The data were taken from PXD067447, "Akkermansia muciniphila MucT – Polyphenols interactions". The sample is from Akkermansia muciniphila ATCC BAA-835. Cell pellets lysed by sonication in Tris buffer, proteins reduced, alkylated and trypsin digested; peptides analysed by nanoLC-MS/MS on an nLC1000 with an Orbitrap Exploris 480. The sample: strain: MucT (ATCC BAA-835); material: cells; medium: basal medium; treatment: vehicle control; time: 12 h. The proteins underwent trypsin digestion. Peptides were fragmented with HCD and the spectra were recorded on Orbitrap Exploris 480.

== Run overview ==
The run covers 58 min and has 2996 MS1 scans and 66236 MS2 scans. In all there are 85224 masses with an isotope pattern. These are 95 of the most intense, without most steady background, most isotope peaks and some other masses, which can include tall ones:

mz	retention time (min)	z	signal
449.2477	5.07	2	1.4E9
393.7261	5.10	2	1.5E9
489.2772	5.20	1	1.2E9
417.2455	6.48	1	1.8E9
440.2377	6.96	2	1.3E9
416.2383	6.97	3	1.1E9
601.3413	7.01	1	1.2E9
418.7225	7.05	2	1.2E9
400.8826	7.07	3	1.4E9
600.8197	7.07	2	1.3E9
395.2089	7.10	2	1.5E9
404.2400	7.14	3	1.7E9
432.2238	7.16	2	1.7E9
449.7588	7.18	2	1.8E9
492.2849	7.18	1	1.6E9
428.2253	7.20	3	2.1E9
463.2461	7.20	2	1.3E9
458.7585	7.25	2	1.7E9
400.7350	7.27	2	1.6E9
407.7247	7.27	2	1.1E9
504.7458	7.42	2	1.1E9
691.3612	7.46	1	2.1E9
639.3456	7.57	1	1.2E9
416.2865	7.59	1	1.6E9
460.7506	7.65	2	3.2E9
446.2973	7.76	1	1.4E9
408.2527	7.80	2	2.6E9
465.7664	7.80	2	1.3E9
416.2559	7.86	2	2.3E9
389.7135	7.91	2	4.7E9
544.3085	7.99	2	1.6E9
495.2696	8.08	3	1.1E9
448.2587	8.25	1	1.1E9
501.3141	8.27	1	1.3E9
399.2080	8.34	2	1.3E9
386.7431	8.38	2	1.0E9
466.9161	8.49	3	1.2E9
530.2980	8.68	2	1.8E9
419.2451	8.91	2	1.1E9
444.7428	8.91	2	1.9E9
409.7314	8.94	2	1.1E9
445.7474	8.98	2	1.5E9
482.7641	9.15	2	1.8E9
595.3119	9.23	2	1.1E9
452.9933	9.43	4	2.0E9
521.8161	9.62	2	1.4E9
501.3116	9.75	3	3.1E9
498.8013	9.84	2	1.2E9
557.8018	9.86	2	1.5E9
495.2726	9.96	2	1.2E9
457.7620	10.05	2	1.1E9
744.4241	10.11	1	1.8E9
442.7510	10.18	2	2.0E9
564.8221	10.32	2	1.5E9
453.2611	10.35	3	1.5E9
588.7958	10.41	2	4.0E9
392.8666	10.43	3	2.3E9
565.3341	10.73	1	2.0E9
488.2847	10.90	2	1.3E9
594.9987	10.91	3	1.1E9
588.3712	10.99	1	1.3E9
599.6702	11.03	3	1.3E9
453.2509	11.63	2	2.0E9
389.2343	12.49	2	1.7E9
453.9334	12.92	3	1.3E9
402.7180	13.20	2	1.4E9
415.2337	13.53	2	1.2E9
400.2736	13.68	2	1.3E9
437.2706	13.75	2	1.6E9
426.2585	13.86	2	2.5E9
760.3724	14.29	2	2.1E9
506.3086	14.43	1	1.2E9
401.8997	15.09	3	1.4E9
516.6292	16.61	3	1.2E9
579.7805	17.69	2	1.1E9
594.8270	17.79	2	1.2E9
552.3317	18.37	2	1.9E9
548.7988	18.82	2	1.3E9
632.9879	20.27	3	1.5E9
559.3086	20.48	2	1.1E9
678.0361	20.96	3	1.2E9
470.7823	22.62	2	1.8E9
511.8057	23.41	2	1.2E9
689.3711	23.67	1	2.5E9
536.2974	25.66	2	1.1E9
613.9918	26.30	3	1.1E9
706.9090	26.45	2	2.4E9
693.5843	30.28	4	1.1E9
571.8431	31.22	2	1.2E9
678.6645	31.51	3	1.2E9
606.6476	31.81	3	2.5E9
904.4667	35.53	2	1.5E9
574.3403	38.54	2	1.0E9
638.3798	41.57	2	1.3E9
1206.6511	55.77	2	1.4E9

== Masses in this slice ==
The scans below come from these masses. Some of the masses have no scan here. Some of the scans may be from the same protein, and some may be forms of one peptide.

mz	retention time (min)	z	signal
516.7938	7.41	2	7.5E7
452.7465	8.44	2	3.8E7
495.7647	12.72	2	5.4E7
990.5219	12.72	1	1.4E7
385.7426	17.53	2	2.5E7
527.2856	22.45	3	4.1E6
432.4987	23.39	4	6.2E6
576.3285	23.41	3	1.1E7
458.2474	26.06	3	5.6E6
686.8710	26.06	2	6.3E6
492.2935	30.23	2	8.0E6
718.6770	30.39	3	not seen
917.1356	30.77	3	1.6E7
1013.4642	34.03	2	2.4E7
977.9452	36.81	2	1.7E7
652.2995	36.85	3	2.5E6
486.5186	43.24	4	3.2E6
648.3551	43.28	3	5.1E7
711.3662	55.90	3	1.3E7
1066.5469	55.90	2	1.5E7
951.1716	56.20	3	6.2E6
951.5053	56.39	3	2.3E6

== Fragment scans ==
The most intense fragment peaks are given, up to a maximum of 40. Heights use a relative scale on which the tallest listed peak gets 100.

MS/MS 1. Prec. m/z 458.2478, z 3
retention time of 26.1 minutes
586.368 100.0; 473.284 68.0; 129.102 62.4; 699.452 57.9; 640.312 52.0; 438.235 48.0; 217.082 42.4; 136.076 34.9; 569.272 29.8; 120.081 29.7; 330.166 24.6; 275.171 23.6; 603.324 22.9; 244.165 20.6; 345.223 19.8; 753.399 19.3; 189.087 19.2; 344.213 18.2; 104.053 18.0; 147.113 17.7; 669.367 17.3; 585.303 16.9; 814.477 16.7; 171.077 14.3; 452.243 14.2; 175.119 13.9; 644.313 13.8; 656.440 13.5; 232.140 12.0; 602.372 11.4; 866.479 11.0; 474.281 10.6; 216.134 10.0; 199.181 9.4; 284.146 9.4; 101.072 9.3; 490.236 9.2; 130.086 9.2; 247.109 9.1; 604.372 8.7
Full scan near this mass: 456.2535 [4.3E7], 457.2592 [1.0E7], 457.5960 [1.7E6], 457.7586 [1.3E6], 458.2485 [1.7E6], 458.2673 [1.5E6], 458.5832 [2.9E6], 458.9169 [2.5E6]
Rank 1: QYSKLLAMYGAK 0.99
Source protein: ATP-dependent Clp protease ATP-binding subunit ClpX (clpX, B2UQZ1)
Fragment matches: [(101.072, "a1"), (104.053, "imm(M)"), (129.102, "y1-H2O"), (130.086, "y1-NH3"), (136.076, "imm(Y)"), (147.113, "y1"), (275.171, "y3"), (438.235, "y4"), (452.243, "precursor-H2O³⁺"), (569.272, "y5"), (640.312, "y6"), (753.399, "y7"), (866.479, "y8")]

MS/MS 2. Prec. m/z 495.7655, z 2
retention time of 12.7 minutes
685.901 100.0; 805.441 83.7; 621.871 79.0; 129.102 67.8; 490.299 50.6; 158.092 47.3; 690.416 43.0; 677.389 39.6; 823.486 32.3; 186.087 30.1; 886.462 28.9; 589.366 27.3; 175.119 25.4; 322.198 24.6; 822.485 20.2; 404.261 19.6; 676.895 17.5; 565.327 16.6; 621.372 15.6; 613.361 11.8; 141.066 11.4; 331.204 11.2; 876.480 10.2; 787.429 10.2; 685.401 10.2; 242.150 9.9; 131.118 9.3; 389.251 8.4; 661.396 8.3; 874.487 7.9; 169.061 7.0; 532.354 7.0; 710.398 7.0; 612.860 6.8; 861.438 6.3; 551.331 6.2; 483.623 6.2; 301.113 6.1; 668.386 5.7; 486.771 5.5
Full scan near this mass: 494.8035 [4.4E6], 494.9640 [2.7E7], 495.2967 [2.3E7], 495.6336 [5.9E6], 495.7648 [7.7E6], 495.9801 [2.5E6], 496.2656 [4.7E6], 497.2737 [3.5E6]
Rank 1: NADTVTITR 0.99
Source protein: ATP-dependent Clp protease ATP-binding subunit ClpX (clpX, B2UQZ1)
Fragment matches: [(158.092, "a2"), (169.061, "b2-NH3"), (175.119, "y1"), (186.087, "b2"), (301.113, "b3"), (389.251, "y3"), (490.299, "y4"), (589.366, "y5"), (690.416, "y6"), (787.429, "y7-H2O"), (805.441, "y7"), (876.480, "y8")]
Probably mixed in: IQLRVPDEKTKR, 3+, precursor 494.96. Ions: b2 242.150, y3 404.261, y4 532.354, y5 661.396, b7 822.485

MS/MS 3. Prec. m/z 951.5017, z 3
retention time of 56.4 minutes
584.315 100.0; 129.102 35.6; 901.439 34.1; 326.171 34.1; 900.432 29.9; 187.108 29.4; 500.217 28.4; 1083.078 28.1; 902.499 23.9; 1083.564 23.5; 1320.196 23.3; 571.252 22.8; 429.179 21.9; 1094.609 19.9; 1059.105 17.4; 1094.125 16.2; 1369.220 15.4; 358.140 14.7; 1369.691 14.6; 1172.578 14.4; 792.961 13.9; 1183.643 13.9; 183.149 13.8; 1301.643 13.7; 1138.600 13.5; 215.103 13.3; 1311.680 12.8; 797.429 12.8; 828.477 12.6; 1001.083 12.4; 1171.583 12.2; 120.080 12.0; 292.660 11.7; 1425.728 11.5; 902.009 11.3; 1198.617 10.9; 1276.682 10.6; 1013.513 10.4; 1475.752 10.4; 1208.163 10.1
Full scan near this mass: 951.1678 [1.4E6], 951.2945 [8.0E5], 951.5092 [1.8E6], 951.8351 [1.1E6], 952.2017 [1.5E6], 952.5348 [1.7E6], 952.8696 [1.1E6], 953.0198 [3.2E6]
Rank 1: DVSGEGVQQALLKIIEGTICNVPPTGGR as its M+1 isotope 0.20; DVSGEGVQQ(deam)ALLKIIEGTICNVPPTGGR 0.20; DVSGEGVQ(deam)QALLKIIEGTICNVPPTGGR 0.15
Source protein: ATP-dependent Clp protease ATP-binding subunit ClpX (clpX, B2UQZ1), if the peptide is right
Fragment matches (first sequence): [(187.108, "a2"), (215.103, "b2"), (292.660, "y6²⁺"), (584.315, "y6"), (797.429, "y8"), (900.432, "y9"), (901.439, "y9 13C"), (1013.513, "y10"), (1171.583, "y12"), (1172.578, "y12 13C")]

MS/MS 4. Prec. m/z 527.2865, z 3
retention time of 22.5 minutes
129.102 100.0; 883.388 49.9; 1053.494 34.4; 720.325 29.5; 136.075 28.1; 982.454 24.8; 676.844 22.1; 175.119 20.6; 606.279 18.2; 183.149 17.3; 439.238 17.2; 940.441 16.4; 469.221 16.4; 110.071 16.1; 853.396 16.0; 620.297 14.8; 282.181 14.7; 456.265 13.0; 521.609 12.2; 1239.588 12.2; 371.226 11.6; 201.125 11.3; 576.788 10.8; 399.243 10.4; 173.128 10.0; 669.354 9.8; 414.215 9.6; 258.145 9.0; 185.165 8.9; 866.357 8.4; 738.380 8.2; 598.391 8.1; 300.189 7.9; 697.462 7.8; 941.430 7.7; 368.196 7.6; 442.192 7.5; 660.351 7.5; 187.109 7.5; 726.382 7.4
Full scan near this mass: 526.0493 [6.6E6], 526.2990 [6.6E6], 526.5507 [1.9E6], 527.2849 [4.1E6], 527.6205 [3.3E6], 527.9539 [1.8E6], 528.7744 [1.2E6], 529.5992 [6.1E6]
Rank 1: KVLSVAVYNHYMR 0.99
Source protein: ATP-dependent Clp protease ATP-binding subunit ClpX (clpX, B2UQZ1)
Fragment matches: [(110.071, "imm(H)"), (136.075, "imm(Y)"), (173.128, "int. LS-CO"), (175.119, "y1"), (187.109, "int. SV"), (201.125, "int. LS"), (258.145, "int. SVA"), (282.181, "int. VLS-H2O"), (300.189, "int. VLS"), (371.226, "int. LSVA"), (442.192, "y6²⁺"), (469.221, "y3"), (521.609, "precursor-NH3³⁺"), (576.788, "y9²⁺"), (598.391, "b6"), (606.279, "y4"), (620.297, "y10²⁺"), (676.844, "y11²⁺"), (697.462, "b7"), (720.325, "y5"), (726.382, "y12²⁺"), (866.357, "y6-NH3"), (883.388, "y6"), (982.454, "y7"), (1053.494, "y8"), (1239.588, "y10")]

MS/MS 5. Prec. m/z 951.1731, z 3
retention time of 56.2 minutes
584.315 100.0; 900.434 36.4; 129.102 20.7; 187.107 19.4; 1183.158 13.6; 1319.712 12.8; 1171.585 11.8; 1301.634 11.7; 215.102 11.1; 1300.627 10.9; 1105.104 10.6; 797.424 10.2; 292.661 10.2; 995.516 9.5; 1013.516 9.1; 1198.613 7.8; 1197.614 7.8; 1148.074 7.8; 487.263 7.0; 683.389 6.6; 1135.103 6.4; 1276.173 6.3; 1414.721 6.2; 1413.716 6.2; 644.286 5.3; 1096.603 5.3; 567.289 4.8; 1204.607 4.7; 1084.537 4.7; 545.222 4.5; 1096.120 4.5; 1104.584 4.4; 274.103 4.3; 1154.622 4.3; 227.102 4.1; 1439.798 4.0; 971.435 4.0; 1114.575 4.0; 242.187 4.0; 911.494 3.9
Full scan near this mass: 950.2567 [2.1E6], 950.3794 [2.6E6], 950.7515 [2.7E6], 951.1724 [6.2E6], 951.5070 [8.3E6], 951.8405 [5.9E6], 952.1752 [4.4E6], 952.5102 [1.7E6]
Rank 1: DVSGEGVQQALLKIIEGTICNVPPTGGR 0.99
Source protein: ATP-dependent Clp protease ATP-binding subunit ClpX (clpX, B2UQZ1)
Fragment matches: [(187.107, "a2"), (215.102, "b2"), (242.187, "int. LK"), (274.103, "int. SGE"), (292.661, "y6²⁺"), (487.263, "y5"), (545.222, "b6"), (567.289, "y6-NH3"), (584.315, "y6"), (644.286, "b7"), (683.389, "y7"), (797.424, "y8"), (900.434, "y9"), (911.494, "b18-NH3²⁺"), (971.435, "b10"), (995.516, "y10-H2O"), (1013.516, "y10"), (1084.537, "b11"), (1114.575, "y11"), (1171.585, "y12"), (1197.614, "b12"), (1198.613, "b12 13C"), (1300.627, "y13"), (1301.634, "y13 13C"), (1413.716, "y14"), (1414.721, "y14 13C")]

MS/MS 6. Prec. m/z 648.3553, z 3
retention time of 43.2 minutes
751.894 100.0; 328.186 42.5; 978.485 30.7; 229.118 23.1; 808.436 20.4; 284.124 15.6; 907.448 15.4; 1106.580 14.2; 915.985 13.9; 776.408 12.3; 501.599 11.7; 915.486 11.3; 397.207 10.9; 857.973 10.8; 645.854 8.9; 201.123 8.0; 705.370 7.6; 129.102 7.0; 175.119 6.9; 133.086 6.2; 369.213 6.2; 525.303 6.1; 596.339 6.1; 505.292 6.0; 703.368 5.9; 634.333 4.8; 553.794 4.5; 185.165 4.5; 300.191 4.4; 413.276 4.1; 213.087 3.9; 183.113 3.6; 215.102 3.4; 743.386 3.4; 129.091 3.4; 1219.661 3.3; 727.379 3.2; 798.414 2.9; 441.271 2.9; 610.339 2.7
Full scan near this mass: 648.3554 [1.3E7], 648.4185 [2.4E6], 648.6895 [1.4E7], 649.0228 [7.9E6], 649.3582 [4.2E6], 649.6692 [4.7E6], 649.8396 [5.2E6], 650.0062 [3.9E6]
Rank 1: LDVLPDALKAMAAEAMKR 0.99
Source protein: ATP-dependent Clp protease ATP-binding subunit ClpX (clpX, B2UQZ1)
Fragment matches: [(175.119, "y1"), (201.123, "a2"), (213.087, "int. PD"), (215.102, "int. DV"), (229.118, "b2"), (284.124, "int. PDA"), (300.191, "a3"), (328.186, "b3"), (397.207, "int. LPDA"), (413.276, "a4"), (441.271, "b4"), (505.292, "y4"), (525.303, "int. PDALK"), (553.794, "y10²⁺"), (596.339, "int. PDALKA"), (610.339, "y11²⁺"), (634.333, "y5"), (645.854, "y12²⁺"), (703.368, "y13²⁺"), (705.370, "y6"), (743.386, "y14-NH3²⁺"), (751.894, "y14²⁺"), (776.408, "y7"), (808.436, "y15²⁺"), (857.973, "y16²⁺"), (907.448, "y8"), (915.486, "y17²⁺"), (915.985, "y17²⁺ 13C"), (978.485, "y9"), (1106.580, "y10"), (1219.661, "y11")]

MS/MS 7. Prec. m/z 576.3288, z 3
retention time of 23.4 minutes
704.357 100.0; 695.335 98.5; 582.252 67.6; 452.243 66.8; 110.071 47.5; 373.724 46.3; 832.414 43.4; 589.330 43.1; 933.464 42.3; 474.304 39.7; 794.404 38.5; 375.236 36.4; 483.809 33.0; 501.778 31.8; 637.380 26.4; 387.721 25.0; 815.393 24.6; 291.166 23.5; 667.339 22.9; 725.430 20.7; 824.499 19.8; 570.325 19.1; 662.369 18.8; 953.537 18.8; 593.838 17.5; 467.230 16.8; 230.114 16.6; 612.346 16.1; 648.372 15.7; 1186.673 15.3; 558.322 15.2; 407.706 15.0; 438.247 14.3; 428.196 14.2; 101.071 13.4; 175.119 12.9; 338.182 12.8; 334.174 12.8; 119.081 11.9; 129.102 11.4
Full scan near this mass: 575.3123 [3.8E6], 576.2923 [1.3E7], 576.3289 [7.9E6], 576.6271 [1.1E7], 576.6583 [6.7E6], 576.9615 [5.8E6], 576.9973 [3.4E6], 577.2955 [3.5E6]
Rank 1: VRLPNGHEVLAHISGK 0.99
Source protein: Translation initiation factor IF-1 (infA, B2URH3)
Fragment matches: [(110.071, "imm(H)"), (129.102, "y1-H2O"), (291.166, "y3"), (387.721, "b7²⁺"), (452.243, "b8²⁺"), (501.778, "b9²⁺"), (558.322, "b10²⁺"), (570.325, "precursor-H2O³⁺"), (593.838, "b11²⁺"), (612.346, "y6"), (637.380, "b6"), (662.369, "b12²⁺"), (725.430, "y7"), (824.499, "y8"), (953.537, "y9"), (1186.673, "b11")]
Probably mixed in: SLHEDIVTQDDVSIR, 3+, precursor 576.29. Ions: y1 175.119, b3 338.182, y3 375.236, y4 474.304, b5 582.252, y5 589.330, b6 695.335, y6 704.357, b7 794.404, y7 832.414, y8 933.464

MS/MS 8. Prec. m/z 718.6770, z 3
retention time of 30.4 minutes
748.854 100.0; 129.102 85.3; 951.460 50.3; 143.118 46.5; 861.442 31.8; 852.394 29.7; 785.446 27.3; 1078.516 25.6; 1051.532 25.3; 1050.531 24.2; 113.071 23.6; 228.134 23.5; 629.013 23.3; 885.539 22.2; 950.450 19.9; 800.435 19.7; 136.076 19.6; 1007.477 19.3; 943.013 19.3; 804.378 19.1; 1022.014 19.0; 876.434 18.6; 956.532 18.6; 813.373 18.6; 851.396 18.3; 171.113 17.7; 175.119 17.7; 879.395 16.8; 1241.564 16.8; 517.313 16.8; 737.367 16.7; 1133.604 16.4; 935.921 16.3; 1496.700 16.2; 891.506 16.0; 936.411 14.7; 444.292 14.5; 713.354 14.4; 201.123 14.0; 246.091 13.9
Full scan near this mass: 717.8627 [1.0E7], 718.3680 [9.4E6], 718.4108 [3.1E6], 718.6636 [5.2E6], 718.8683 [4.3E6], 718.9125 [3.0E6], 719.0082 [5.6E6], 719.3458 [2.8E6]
Rank 1: GILNMEPSAYAMC(pam)QAEARK 0.35
Source protein: ATP-dependent Clp protease ATP-binding subunit ClpX (clpX, B2UQZ1), if the peptide is right
Fragment matches: [(129.102, "y1-H2O"), (136.076, "imm(Y)"), (143.118, "a2"), (171.113, "b2"), (737.367, "b7-H2O"), (748.854, "y13²⁺"), (804.378, "y14-H2O²⁺"), (813.373, "y14²⁺"), (876.434, "y7"), (935.921, "y16²⁺"), (1007.477, "y8"), (1078.516, "y9"), (1241.564, "y10"), (1496.700, "y13")]

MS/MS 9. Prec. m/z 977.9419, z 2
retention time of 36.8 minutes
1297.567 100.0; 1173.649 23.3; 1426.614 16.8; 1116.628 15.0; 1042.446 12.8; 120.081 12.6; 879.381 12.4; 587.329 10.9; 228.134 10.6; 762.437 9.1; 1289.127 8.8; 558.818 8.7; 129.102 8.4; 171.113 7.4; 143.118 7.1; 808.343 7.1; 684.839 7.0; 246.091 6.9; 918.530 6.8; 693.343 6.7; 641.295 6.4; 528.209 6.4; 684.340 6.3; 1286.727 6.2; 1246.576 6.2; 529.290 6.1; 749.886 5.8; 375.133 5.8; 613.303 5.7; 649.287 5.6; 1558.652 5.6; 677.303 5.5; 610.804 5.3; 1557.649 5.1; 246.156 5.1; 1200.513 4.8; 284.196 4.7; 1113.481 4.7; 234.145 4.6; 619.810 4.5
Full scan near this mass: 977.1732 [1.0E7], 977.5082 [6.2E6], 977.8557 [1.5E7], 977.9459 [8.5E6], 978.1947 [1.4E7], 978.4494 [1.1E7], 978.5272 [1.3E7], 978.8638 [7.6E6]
Rank 1: GILNMEPSAYAMCQAEAR 0.99
Source protein: ATP-dependent Clp protease ATP-binding subunit ClpX (clpX, B2UQZ1)
Fragment matches: [(143.118, "a2"), (171.113, "b2"), (228.134, "int. LN"), (246.091, "int. NM"), (246.156, "y2"), (284.196, "b3"), (375.133, "int. NME"), (641.295, "b6-NH3"), (649.287, "y12²⁺"), (677.303, "y6"), (808.343, "y7"), (879.381, "y8"), (1042.446, "y9"), (1113.481, "y10"), (1200.513, "y11"), (1297.567, "y12"), (1426.614, "y13"), (1557.649, "y14"), (1558.652, "y14 13C")]
Probably mixed in: AGLQDENRPIGSFLFLGPTGVGKTELSK, 3+, precursor 977.86. Ions: y2 234.145, y7 762.437, y9 918.530, y11 1116.628, y12 1173.649, y13 1286.727

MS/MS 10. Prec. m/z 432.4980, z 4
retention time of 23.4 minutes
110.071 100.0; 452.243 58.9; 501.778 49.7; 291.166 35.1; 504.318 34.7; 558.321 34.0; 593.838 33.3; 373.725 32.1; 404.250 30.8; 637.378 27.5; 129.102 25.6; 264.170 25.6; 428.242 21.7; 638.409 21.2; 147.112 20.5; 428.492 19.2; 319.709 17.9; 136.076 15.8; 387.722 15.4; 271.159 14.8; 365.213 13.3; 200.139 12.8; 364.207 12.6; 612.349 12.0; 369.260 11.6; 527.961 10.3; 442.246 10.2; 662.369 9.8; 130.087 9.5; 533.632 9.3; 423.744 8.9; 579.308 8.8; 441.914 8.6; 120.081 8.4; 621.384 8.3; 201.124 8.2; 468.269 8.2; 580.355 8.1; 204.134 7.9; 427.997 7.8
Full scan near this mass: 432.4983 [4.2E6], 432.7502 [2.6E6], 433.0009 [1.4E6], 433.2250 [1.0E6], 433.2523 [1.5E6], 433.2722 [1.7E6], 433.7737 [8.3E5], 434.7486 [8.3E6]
The same neutral mass as scan 7, in a different charge state and at about the same time. Shared peaks include that scan's b7²⁺, b8²⁺, b9²⁺, b10²⁺, b11²⁺, b12²⁺, y3 and y6.
Rank 1: VRLPNGHEVLAHISGK 0.99
Source protein: Translation initiation factor IF-1 (infA, B2URH3)
Fragment matches: [(110.071, "imm(H)"), (120.081, "b2-NH3²⁺"), (129.102, "y1-H2O"), (130.087, "y1-NH3"), (147.112, "y1"), (201.124, "int. IS"), (204.134, "y2"), (271.159, "y5²⁺"), (291.166, "y3"), (364.207, "y10³⁺"), (369.260, "b3"), (387.722, "b7²⁺"), (404.250, "y4"), (427.997, "precursor-H2O⁴⁺"), (428.242, "precursor-NH3⁴⁺"), (428.492, "precursor-NH3⁴⁺ 13C"), (441.914, "b12³⁺"), (442.246, "b12³⁺ 13C"), (452.243, "b8²⁺"), (468.269, "y9-H2O²⁺"), (501.778, "b9²⁺"), (558.321, "b10²⁺"), (580.355, "b5"), (593.838, "b11²⁺"), (612.349, "y6"), (637.378, "b6"), (662.369, "b12²⁺")]

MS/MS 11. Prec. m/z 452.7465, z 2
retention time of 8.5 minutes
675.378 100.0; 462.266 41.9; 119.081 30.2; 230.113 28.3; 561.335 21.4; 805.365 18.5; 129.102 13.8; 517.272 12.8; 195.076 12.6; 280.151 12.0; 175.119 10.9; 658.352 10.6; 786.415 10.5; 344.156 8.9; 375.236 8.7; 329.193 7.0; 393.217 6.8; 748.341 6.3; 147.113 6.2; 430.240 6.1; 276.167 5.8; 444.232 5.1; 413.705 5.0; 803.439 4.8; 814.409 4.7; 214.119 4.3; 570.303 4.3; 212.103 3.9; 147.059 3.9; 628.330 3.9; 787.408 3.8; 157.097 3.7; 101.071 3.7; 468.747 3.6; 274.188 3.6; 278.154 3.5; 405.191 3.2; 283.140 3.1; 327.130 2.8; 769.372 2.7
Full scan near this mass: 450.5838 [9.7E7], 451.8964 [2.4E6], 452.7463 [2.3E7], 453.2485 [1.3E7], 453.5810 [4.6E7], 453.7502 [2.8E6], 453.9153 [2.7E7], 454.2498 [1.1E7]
Rank 1: TQNVSVTR 0.99
Source protein: ATP-dependent Clp protease ATP-binding subunit ClpX (clpX, B2UQZ1)
Fragment matches: [(101.071, "imm(Q)"), (175.119, "y1"), (212.103, "b2-H2O"), (214.119, "int. NV"), (230.113, "b2"), (276.167, "y2"), (327.130, "b3-NH3"), (344.156, "b3"), (375.236, "y3"), (393.217, "y7-H2O²⁺"), (444.232, "precursor-NH3²⁺"), (462.266, "y4"), (561.335, "y5"), (658.352, "y6-NH3"), (675.378, "y6"), (786.415, "y7-NH3"), (803.439, "y7")]

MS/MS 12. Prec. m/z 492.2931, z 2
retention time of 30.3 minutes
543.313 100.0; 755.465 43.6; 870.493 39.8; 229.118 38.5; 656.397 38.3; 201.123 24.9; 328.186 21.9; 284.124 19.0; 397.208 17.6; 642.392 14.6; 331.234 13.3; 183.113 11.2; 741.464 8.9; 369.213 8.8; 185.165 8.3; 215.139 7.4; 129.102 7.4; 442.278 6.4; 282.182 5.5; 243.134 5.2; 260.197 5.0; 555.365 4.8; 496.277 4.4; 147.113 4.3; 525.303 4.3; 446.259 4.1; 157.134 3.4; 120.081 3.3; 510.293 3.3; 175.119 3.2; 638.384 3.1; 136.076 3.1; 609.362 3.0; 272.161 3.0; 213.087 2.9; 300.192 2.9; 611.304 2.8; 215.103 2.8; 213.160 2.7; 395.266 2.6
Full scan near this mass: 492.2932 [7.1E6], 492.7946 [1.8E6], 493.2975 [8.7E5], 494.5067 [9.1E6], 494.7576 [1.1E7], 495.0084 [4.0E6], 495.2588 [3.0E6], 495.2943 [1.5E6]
Against scan 6, the neutral mass is about 959.47 Da lighter. The peaks in common include scan 6's b2 and b3. Shifted by that mass, divided by the ion's charge: scan 6's y10 to 147.113 (y1 here), y14²⁺ to 272.161 (y5²⁺ here).
Rank 1: LDVLPDALK 0.99
Source protein: ATP-dependent Clp protease ATP-binding subunit ClpX (clpX, B2UQZ1)
Fragment matches: [(129.102, "y1-H2O"), (147.113, "y1"), (185.165, "int. VL-CO"), (201.123, "a2"), (213.087, "int. PD"), (213.160, "int. VL"), (215.103, "int. DV"), (229.118, "b2"), (260.197, "y2"), (272.161, "y5²⁺"), (284.124, "int. PDA"), (300.192, "a3"), (328.186, "b3"), (331.234, "y3"), (397.208, "int. LPDA"), (446.259, "y4"), (525.303, "y5-H2O"), (543.313, "y5"), (638.384, "y6-H2O"), (656.397, "y6"), (755.465, "y7"), (870.493, "y8")]

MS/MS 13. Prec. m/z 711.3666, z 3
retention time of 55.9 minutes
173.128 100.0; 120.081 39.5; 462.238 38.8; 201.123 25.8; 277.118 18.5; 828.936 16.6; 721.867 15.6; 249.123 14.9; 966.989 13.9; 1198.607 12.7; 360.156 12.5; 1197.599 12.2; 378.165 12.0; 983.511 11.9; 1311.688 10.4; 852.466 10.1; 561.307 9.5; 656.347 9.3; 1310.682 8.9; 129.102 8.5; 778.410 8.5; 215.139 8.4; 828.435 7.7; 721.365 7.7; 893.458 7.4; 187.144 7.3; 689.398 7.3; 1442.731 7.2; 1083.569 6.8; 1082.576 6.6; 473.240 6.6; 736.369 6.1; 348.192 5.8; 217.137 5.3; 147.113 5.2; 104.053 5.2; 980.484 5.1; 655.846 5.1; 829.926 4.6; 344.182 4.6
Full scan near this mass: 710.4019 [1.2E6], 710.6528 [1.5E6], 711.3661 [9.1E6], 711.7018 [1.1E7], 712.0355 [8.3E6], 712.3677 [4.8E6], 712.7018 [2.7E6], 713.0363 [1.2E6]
Rank 1: SIFETLMLDVMYKVPSMK 0.99
Source protein: ATP-dependent Clp protease ATP-binding subunit ClpX (clpX, B2UQZ1)
Fragment matches: [(104.053, "imm(M)"), (120.081, "imm(F)"), (129.102, "y1-H2O"), (147.113, "y1"), (173.128, "a2"), (187.144, "int. TL-CO"), (201.123, "b2"), (215.139, "int. TL"), (249.123, "int. FE-CO"), (277.118, "int. FE"), (344.182, "int. ETL"), (348.192, "b3"), (360.156, "int. MLD"), (378.165, "int. FET"), (462.238, "y4"), (473.240, "int. LMLD"), (561.307, "y5"), (655.846, "y11²⁺"), (689.398, "y6"), (721.365, "y12²⁺"), (828.435, "y14²⁺"), (852.466, "y7"), (983.511, "y8"), (1082.576, "y9"), (1197.599, "y10"), (1198.607, "y10 13C"), (1310.682, "y11"), (1311.688, "y11 13C")]

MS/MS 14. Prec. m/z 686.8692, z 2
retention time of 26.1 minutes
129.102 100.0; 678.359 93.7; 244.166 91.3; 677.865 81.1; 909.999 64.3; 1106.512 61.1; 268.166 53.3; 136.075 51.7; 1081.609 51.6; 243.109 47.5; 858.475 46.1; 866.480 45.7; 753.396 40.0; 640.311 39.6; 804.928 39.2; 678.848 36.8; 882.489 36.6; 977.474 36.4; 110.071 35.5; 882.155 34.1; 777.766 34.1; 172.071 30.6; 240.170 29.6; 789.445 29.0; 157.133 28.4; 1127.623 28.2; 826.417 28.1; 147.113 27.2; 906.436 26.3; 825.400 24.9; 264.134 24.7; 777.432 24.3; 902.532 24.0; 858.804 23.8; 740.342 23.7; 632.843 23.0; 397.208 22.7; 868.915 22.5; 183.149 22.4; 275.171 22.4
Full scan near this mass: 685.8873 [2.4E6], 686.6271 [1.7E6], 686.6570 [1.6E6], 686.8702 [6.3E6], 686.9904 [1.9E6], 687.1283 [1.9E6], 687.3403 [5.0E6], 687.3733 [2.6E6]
The same neutral mass as scan 1, in a different charge state and at about the same time. Recurring here: that scan's y1, y3, y6, y7 and y8.
Rank 1: QYSKLLAMYGAK 0.99
Source protein: ATP-dependent Clp protease ATP-binding subunit ClpX (clpX, B2UQZ1)
Fragment matches: [(129.102, "y1-H2O"), (136.075, "imm(Y)"), (147.113, "y1"), (264.134, "a2"), (275.171, "y3"), (640.311, "y6"), (677.865, "precursor-H2O²⁺"), (678.359, "precursor-NH3²⁺"), (753.396, "y7"), (866.480, "y8"), (1081.609, "y10")]

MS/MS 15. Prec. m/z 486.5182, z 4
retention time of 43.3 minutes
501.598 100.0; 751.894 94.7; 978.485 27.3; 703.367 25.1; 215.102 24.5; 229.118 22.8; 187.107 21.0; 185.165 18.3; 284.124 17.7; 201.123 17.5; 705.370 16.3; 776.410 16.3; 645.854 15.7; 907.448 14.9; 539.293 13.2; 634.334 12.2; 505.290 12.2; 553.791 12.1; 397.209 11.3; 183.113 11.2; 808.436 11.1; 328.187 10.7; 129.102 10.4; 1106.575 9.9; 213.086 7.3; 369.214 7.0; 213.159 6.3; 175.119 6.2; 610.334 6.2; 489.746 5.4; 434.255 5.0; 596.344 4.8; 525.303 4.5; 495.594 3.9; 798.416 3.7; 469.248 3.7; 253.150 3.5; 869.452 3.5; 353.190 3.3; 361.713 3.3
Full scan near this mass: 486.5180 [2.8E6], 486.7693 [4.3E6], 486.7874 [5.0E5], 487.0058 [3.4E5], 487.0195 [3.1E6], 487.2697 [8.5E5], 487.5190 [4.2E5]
The same neutral mass as scan 6, at another charge and at about the same time. Shared peaks include scan 6's y9, y10, y10²⁺, y11²⁺, y12²⁺, y13²⁺, y14²⁺ and y15²⁺.
Rank 1: LDVLPDALKAMAAEAMKR 0.99
Source protein: ATP-dependent Clp protease ATP-binding subunit ClpX (clpX, B2UQZ1)
Fragment matches: [(175.119, "y1"), (185.165, "int. VL-CO"), (187.107, "int. DV-CO"), (201.123, "a2"), (213.086, "int. PD"), (213.159, "int. VL"), (215.102, "int. DV"), (229.118, "b2"), (253.150, "y4²⁺"), (284.124, "int. PDA"), (328.187, "b3"), (353.190, "y6²⁺"), (397.209, "int. LPDA"), (434.255, "y3"), (469.248, "y13³⁺"), (489.746, "y9²⁺"), (501.598, "y14³⁺"), (505.290, "y4"), (525.303, "int. PDALK"), (539.293, "y15³⁺"), (553.791, "y10²⁺"), (596.344, "int. PDALKA"), (610.334, "y11²⁺"), (634.334, "y5"), (645.854, "y12²⁺"), (703.367, "y13²⁺"), (705.370, "y6"), (751.894, "y14²⁺"), (776.410, "y7"), (808.436, "y15²⁺"), (907.448, "y8"), (978.485, "y9"), (1106.575, "y10")]

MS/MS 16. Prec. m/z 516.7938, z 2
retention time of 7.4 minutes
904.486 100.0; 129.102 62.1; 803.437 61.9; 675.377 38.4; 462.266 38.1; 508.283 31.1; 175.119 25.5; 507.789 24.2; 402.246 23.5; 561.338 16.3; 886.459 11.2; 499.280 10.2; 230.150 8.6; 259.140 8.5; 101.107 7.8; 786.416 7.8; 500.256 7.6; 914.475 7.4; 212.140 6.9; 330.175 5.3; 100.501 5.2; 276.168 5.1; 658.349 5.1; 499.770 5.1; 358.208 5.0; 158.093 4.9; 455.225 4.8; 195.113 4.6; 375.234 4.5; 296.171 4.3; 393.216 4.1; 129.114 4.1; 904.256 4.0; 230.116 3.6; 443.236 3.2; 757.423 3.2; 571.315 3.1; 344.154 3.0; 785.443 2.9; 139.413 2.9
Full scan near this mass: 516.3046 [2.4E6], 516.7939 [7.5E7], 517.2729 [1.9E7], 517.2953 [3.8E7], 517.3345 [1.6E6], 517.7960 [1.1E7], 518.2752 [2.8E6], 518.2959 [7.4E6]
Compared with scan 11, the neutral mass is about 128.09 Da heavier. Shared peaks include that scan's y1, y2, y3, y4, y5, y6 and y7. Shifted by that mass: that scan's b2 to 358.208 (b3 here).
Rank 1: KTQNVSVTR 0.99
Source protein: ATP-dependent Clp protease ATP-binding subunit ClpX (clpX, B2UQZ1)
Fragment matches: [(101.107, "a1"), (129.114, "imm(R)"), (158.093, "y1-NH3"), (175.119, "y1"), (212.140, "b2-H2O"), (230.150, "b2"), (259.140, "y2-NH3"), (276.168, "y2"), (344.154, "int. TQN"), (358.208, "b3"), (375.234, "y3"), (393.216, "y7-H2O²⁺"), (455.225, "b4-NH3"), (462.266, "y4"), (507.789, "precursor-H2O²⁺"), (508.283, "precursor-NH3²⁺"), (561.338, "y5"), (571.315, "b5"), (658.349, "b6"), (675.377, "y6"), (757.423, "b7"), (786.416, "y7-NH3"), (803.437, "y7"), (904.486, "y8")]

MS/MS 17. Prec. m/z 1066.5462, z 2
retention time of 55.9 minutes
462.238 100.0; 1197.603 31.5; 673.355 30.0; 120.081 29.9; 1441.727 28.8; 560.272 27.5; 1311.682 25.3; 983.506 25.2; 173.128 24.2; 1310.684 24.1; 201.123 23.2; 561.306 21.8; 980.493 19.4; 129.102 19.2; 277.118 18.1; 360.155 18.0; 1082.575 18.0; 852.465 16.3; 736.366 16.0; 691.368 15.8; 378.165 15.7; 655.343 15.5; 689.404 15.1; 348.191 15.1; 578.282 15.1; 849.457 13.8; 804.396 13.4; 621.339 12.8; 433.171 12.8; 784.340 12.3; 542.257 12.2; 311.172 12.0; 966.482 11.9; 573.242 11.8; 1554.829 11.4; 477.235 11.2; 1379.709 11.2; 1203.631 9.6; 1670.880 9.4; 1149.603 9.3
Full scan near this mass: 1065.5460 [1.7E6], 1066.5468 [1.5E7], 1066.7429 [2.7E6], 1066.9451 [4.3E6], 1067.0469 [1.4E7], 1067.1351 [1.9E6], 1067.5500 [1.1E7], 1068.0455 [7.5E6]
Same neutral mass as scan 13, in a different charge state and at about the same time. Shared peaks include that scan's y4, y5, y6, y7, y8, y9, y10 and y11.
Rank 1: SIFETLMLDVMYKVPSMK 0.99
Source protein: ATP-dependent Clp protease ATP-binding subunit ClpX (clpX, B2UQZ1)
Fragment matches: [(120.081, "imm(F)"), (129.102, "y1-H2O"), (173.128, "a2"), (201.123, "b2"), (277.118, "int. FE"), (348.191, "b3"), (360.155, "int. FET-H2O"), (378.165, "int. FET"), (462.238, "y4"), (477.235, "b4"), (560.272, "b5-H2O"), (561.306, "y5"), (578.282, "b5"), (673.355, "b6-H2O"), (689.404, "y6"), (691.368, "b6"), (804.396, "b7-H2O"), (852.465, "y7"), (966.482, "y16²⁺"), (983.506, "y8"), (1082.575, "y9"), (1197.603, "y10"), (1310.684, "y11"), (1311.682, "y11 13C"), (1441.727, "y12"), (1554.829, "y13")]

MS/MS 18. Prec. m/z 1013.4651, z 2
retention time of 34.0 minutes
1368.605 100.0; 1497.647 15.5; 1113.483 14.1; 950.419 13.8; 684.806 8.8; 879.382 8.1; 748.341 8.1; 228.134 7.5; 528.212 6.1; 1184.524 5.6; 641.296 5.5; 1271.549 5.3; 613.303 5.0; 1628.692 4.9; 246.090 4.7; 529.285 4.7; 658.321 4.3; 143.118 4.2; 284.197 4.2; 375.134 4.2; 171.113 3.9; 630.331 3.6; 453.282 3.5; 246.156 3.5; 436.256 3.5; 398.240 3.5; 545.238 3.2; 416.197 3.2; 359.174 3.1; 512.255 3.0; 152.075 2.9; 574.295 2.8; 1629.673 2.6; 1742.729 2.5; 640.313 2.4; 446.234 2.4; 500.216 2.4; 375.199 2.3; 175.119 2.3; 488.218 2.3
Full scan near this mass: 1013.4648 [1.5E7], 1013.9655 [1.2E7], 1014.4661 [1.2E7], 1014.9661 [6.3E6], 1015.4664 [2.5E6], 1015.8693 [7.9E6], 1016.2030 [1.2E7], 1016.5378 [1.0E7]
Compared with scan 9, this peptide measures about 71.05 Da heavier. The peaks in common include scan 9's b2, b3 and y2. Moved by the same mass: scan 9's y6 to 748.341, y7 to 879.382, y8 to 950.419, y9 to 1113.483, y10 to 1184.524.
Rank 1: GILNMEPSAYAMC(pam)QAEAR 0.90
Source protein: ATP-dependent Clp protease ATP-binding subunit ClpX (clpX, B2UQZ1)
Fragment matches: [(143.118, "a2"), (171.113, "b2"), (175.119, "y1"), (228.134, "int. LN"), (246.090, "int. NM"), (246.156, "y2"), (284.197, "b3"), (359.174, "int. LNM"), (375.134, "int. NME"), (375.199, "y3"), (398.240, "b4"), (446.234, "y4"), (488.218, "int. LNME"), (512.255, "b5-NH3"), (529.285, "b5"), (574.295, "y5"), (630.331, "a6"), (640.313, "b6-H2O"), (641.296, "b6-NH3"), (658.321, "b6"), (684.806, "y12²⁺"), (748.341, "y6"), (879.382, "y7"), (950.419, "y8"), (1113.483, "y9"), (1184.524, "y10"), (1271.549, "y11"), (1368.605, "y12"), (1497.647, "y13"), (1628.692, "y14"), (1742.729, "y15")]

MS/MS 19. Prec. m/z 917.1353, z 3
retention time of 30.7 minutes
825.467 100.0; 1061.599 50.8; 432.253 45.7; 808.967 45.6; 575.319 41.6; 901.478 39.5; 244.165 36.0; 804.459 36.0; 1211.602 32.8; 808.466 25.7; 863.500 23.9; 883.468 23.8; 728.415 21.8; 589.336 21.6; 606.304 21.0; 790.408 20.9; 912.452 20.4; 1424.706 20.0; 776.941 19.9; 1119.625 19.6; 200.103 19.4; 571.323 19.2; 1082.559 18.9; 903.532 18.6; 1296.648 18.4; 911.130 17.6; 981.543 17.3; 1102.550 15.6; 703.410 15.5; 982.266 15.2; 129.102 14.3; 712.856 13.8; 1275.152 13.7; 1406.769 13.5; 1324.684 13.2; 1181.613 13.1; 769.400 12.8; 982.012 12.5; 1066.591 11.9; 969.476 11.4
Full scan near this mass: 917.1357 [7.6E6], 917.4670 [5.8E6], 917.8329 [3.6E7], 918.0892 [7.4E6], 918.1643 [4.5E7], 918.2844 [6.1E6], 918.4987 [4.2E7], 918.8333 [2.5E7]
Rank 1: none found

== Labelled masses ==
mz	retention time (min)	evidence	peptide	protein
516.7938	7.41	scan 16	KTQNVSVTR	clpX
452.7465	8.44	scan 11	TQNVSVTR	clpX
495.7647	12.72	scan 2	NADTVTITR	clpX
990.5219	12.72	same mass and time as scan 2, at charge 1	NADTVTITR	clpX
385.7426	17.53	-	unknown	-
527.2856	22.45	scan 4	KVLSVAVYNHYMR	clpX
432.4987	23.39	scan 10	VRLPNGHEVLAHISGK	infA
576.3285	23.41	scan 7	VRLPNGHEVLAHISGK	infA
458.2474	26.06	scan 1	QYSKLLAMYGAK	clpX
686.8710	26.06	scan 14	QYSKLLAMYGAK	clpX
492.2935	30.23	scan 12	LDVLPDALK	clpX
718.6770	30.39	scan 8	GILNMEPSAYAMC(pam)QAEARK (only a guess)	clpX, if the peptide is right
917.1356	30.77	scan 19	unknown	-
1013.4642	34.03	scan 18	GILNMEPSAYAMC(pam)QAEAR	clpX
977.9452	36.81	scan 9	GILNMEPSAYAMCQAEAR	clpX
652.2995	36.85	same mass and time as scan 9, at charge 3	GILNMEPSAYAMCQAEAR	clpX
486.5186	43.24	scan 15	LDVLPDALKAMAAEAMKR	clpX
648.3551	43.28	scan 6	LDVLPDALKAMAAEAMKR	clpX
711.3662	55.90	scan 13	SIFETLMLDVMYKVPSMK	clpX
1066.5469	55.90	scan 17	SIFETLMLDVMYKVPSMK	clpX
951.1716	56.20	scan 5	DVSGEGVQQALLKIIEGTICNVPPTGGR	clpX
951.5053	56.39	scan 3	DVSGEGVQQALLKIIEGTICNVPPTGGR as its M+1 isotope (only a guess)	clpX, if the peptide is right

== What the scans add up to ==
- Scans 1, 2, 4, 5, 6, 9, 11, 12, 13, 14, 15, 16, 17 and 18: 10 peptides of ATP-dependent Clp protease ATP-binding subunit ClpX (clpX, B2UQZ1). These scans cover residues 60-77, 121-133, 233-269, 377-406 and 415-441 of its 456 residues. Scans 3 and 8 may belong here too.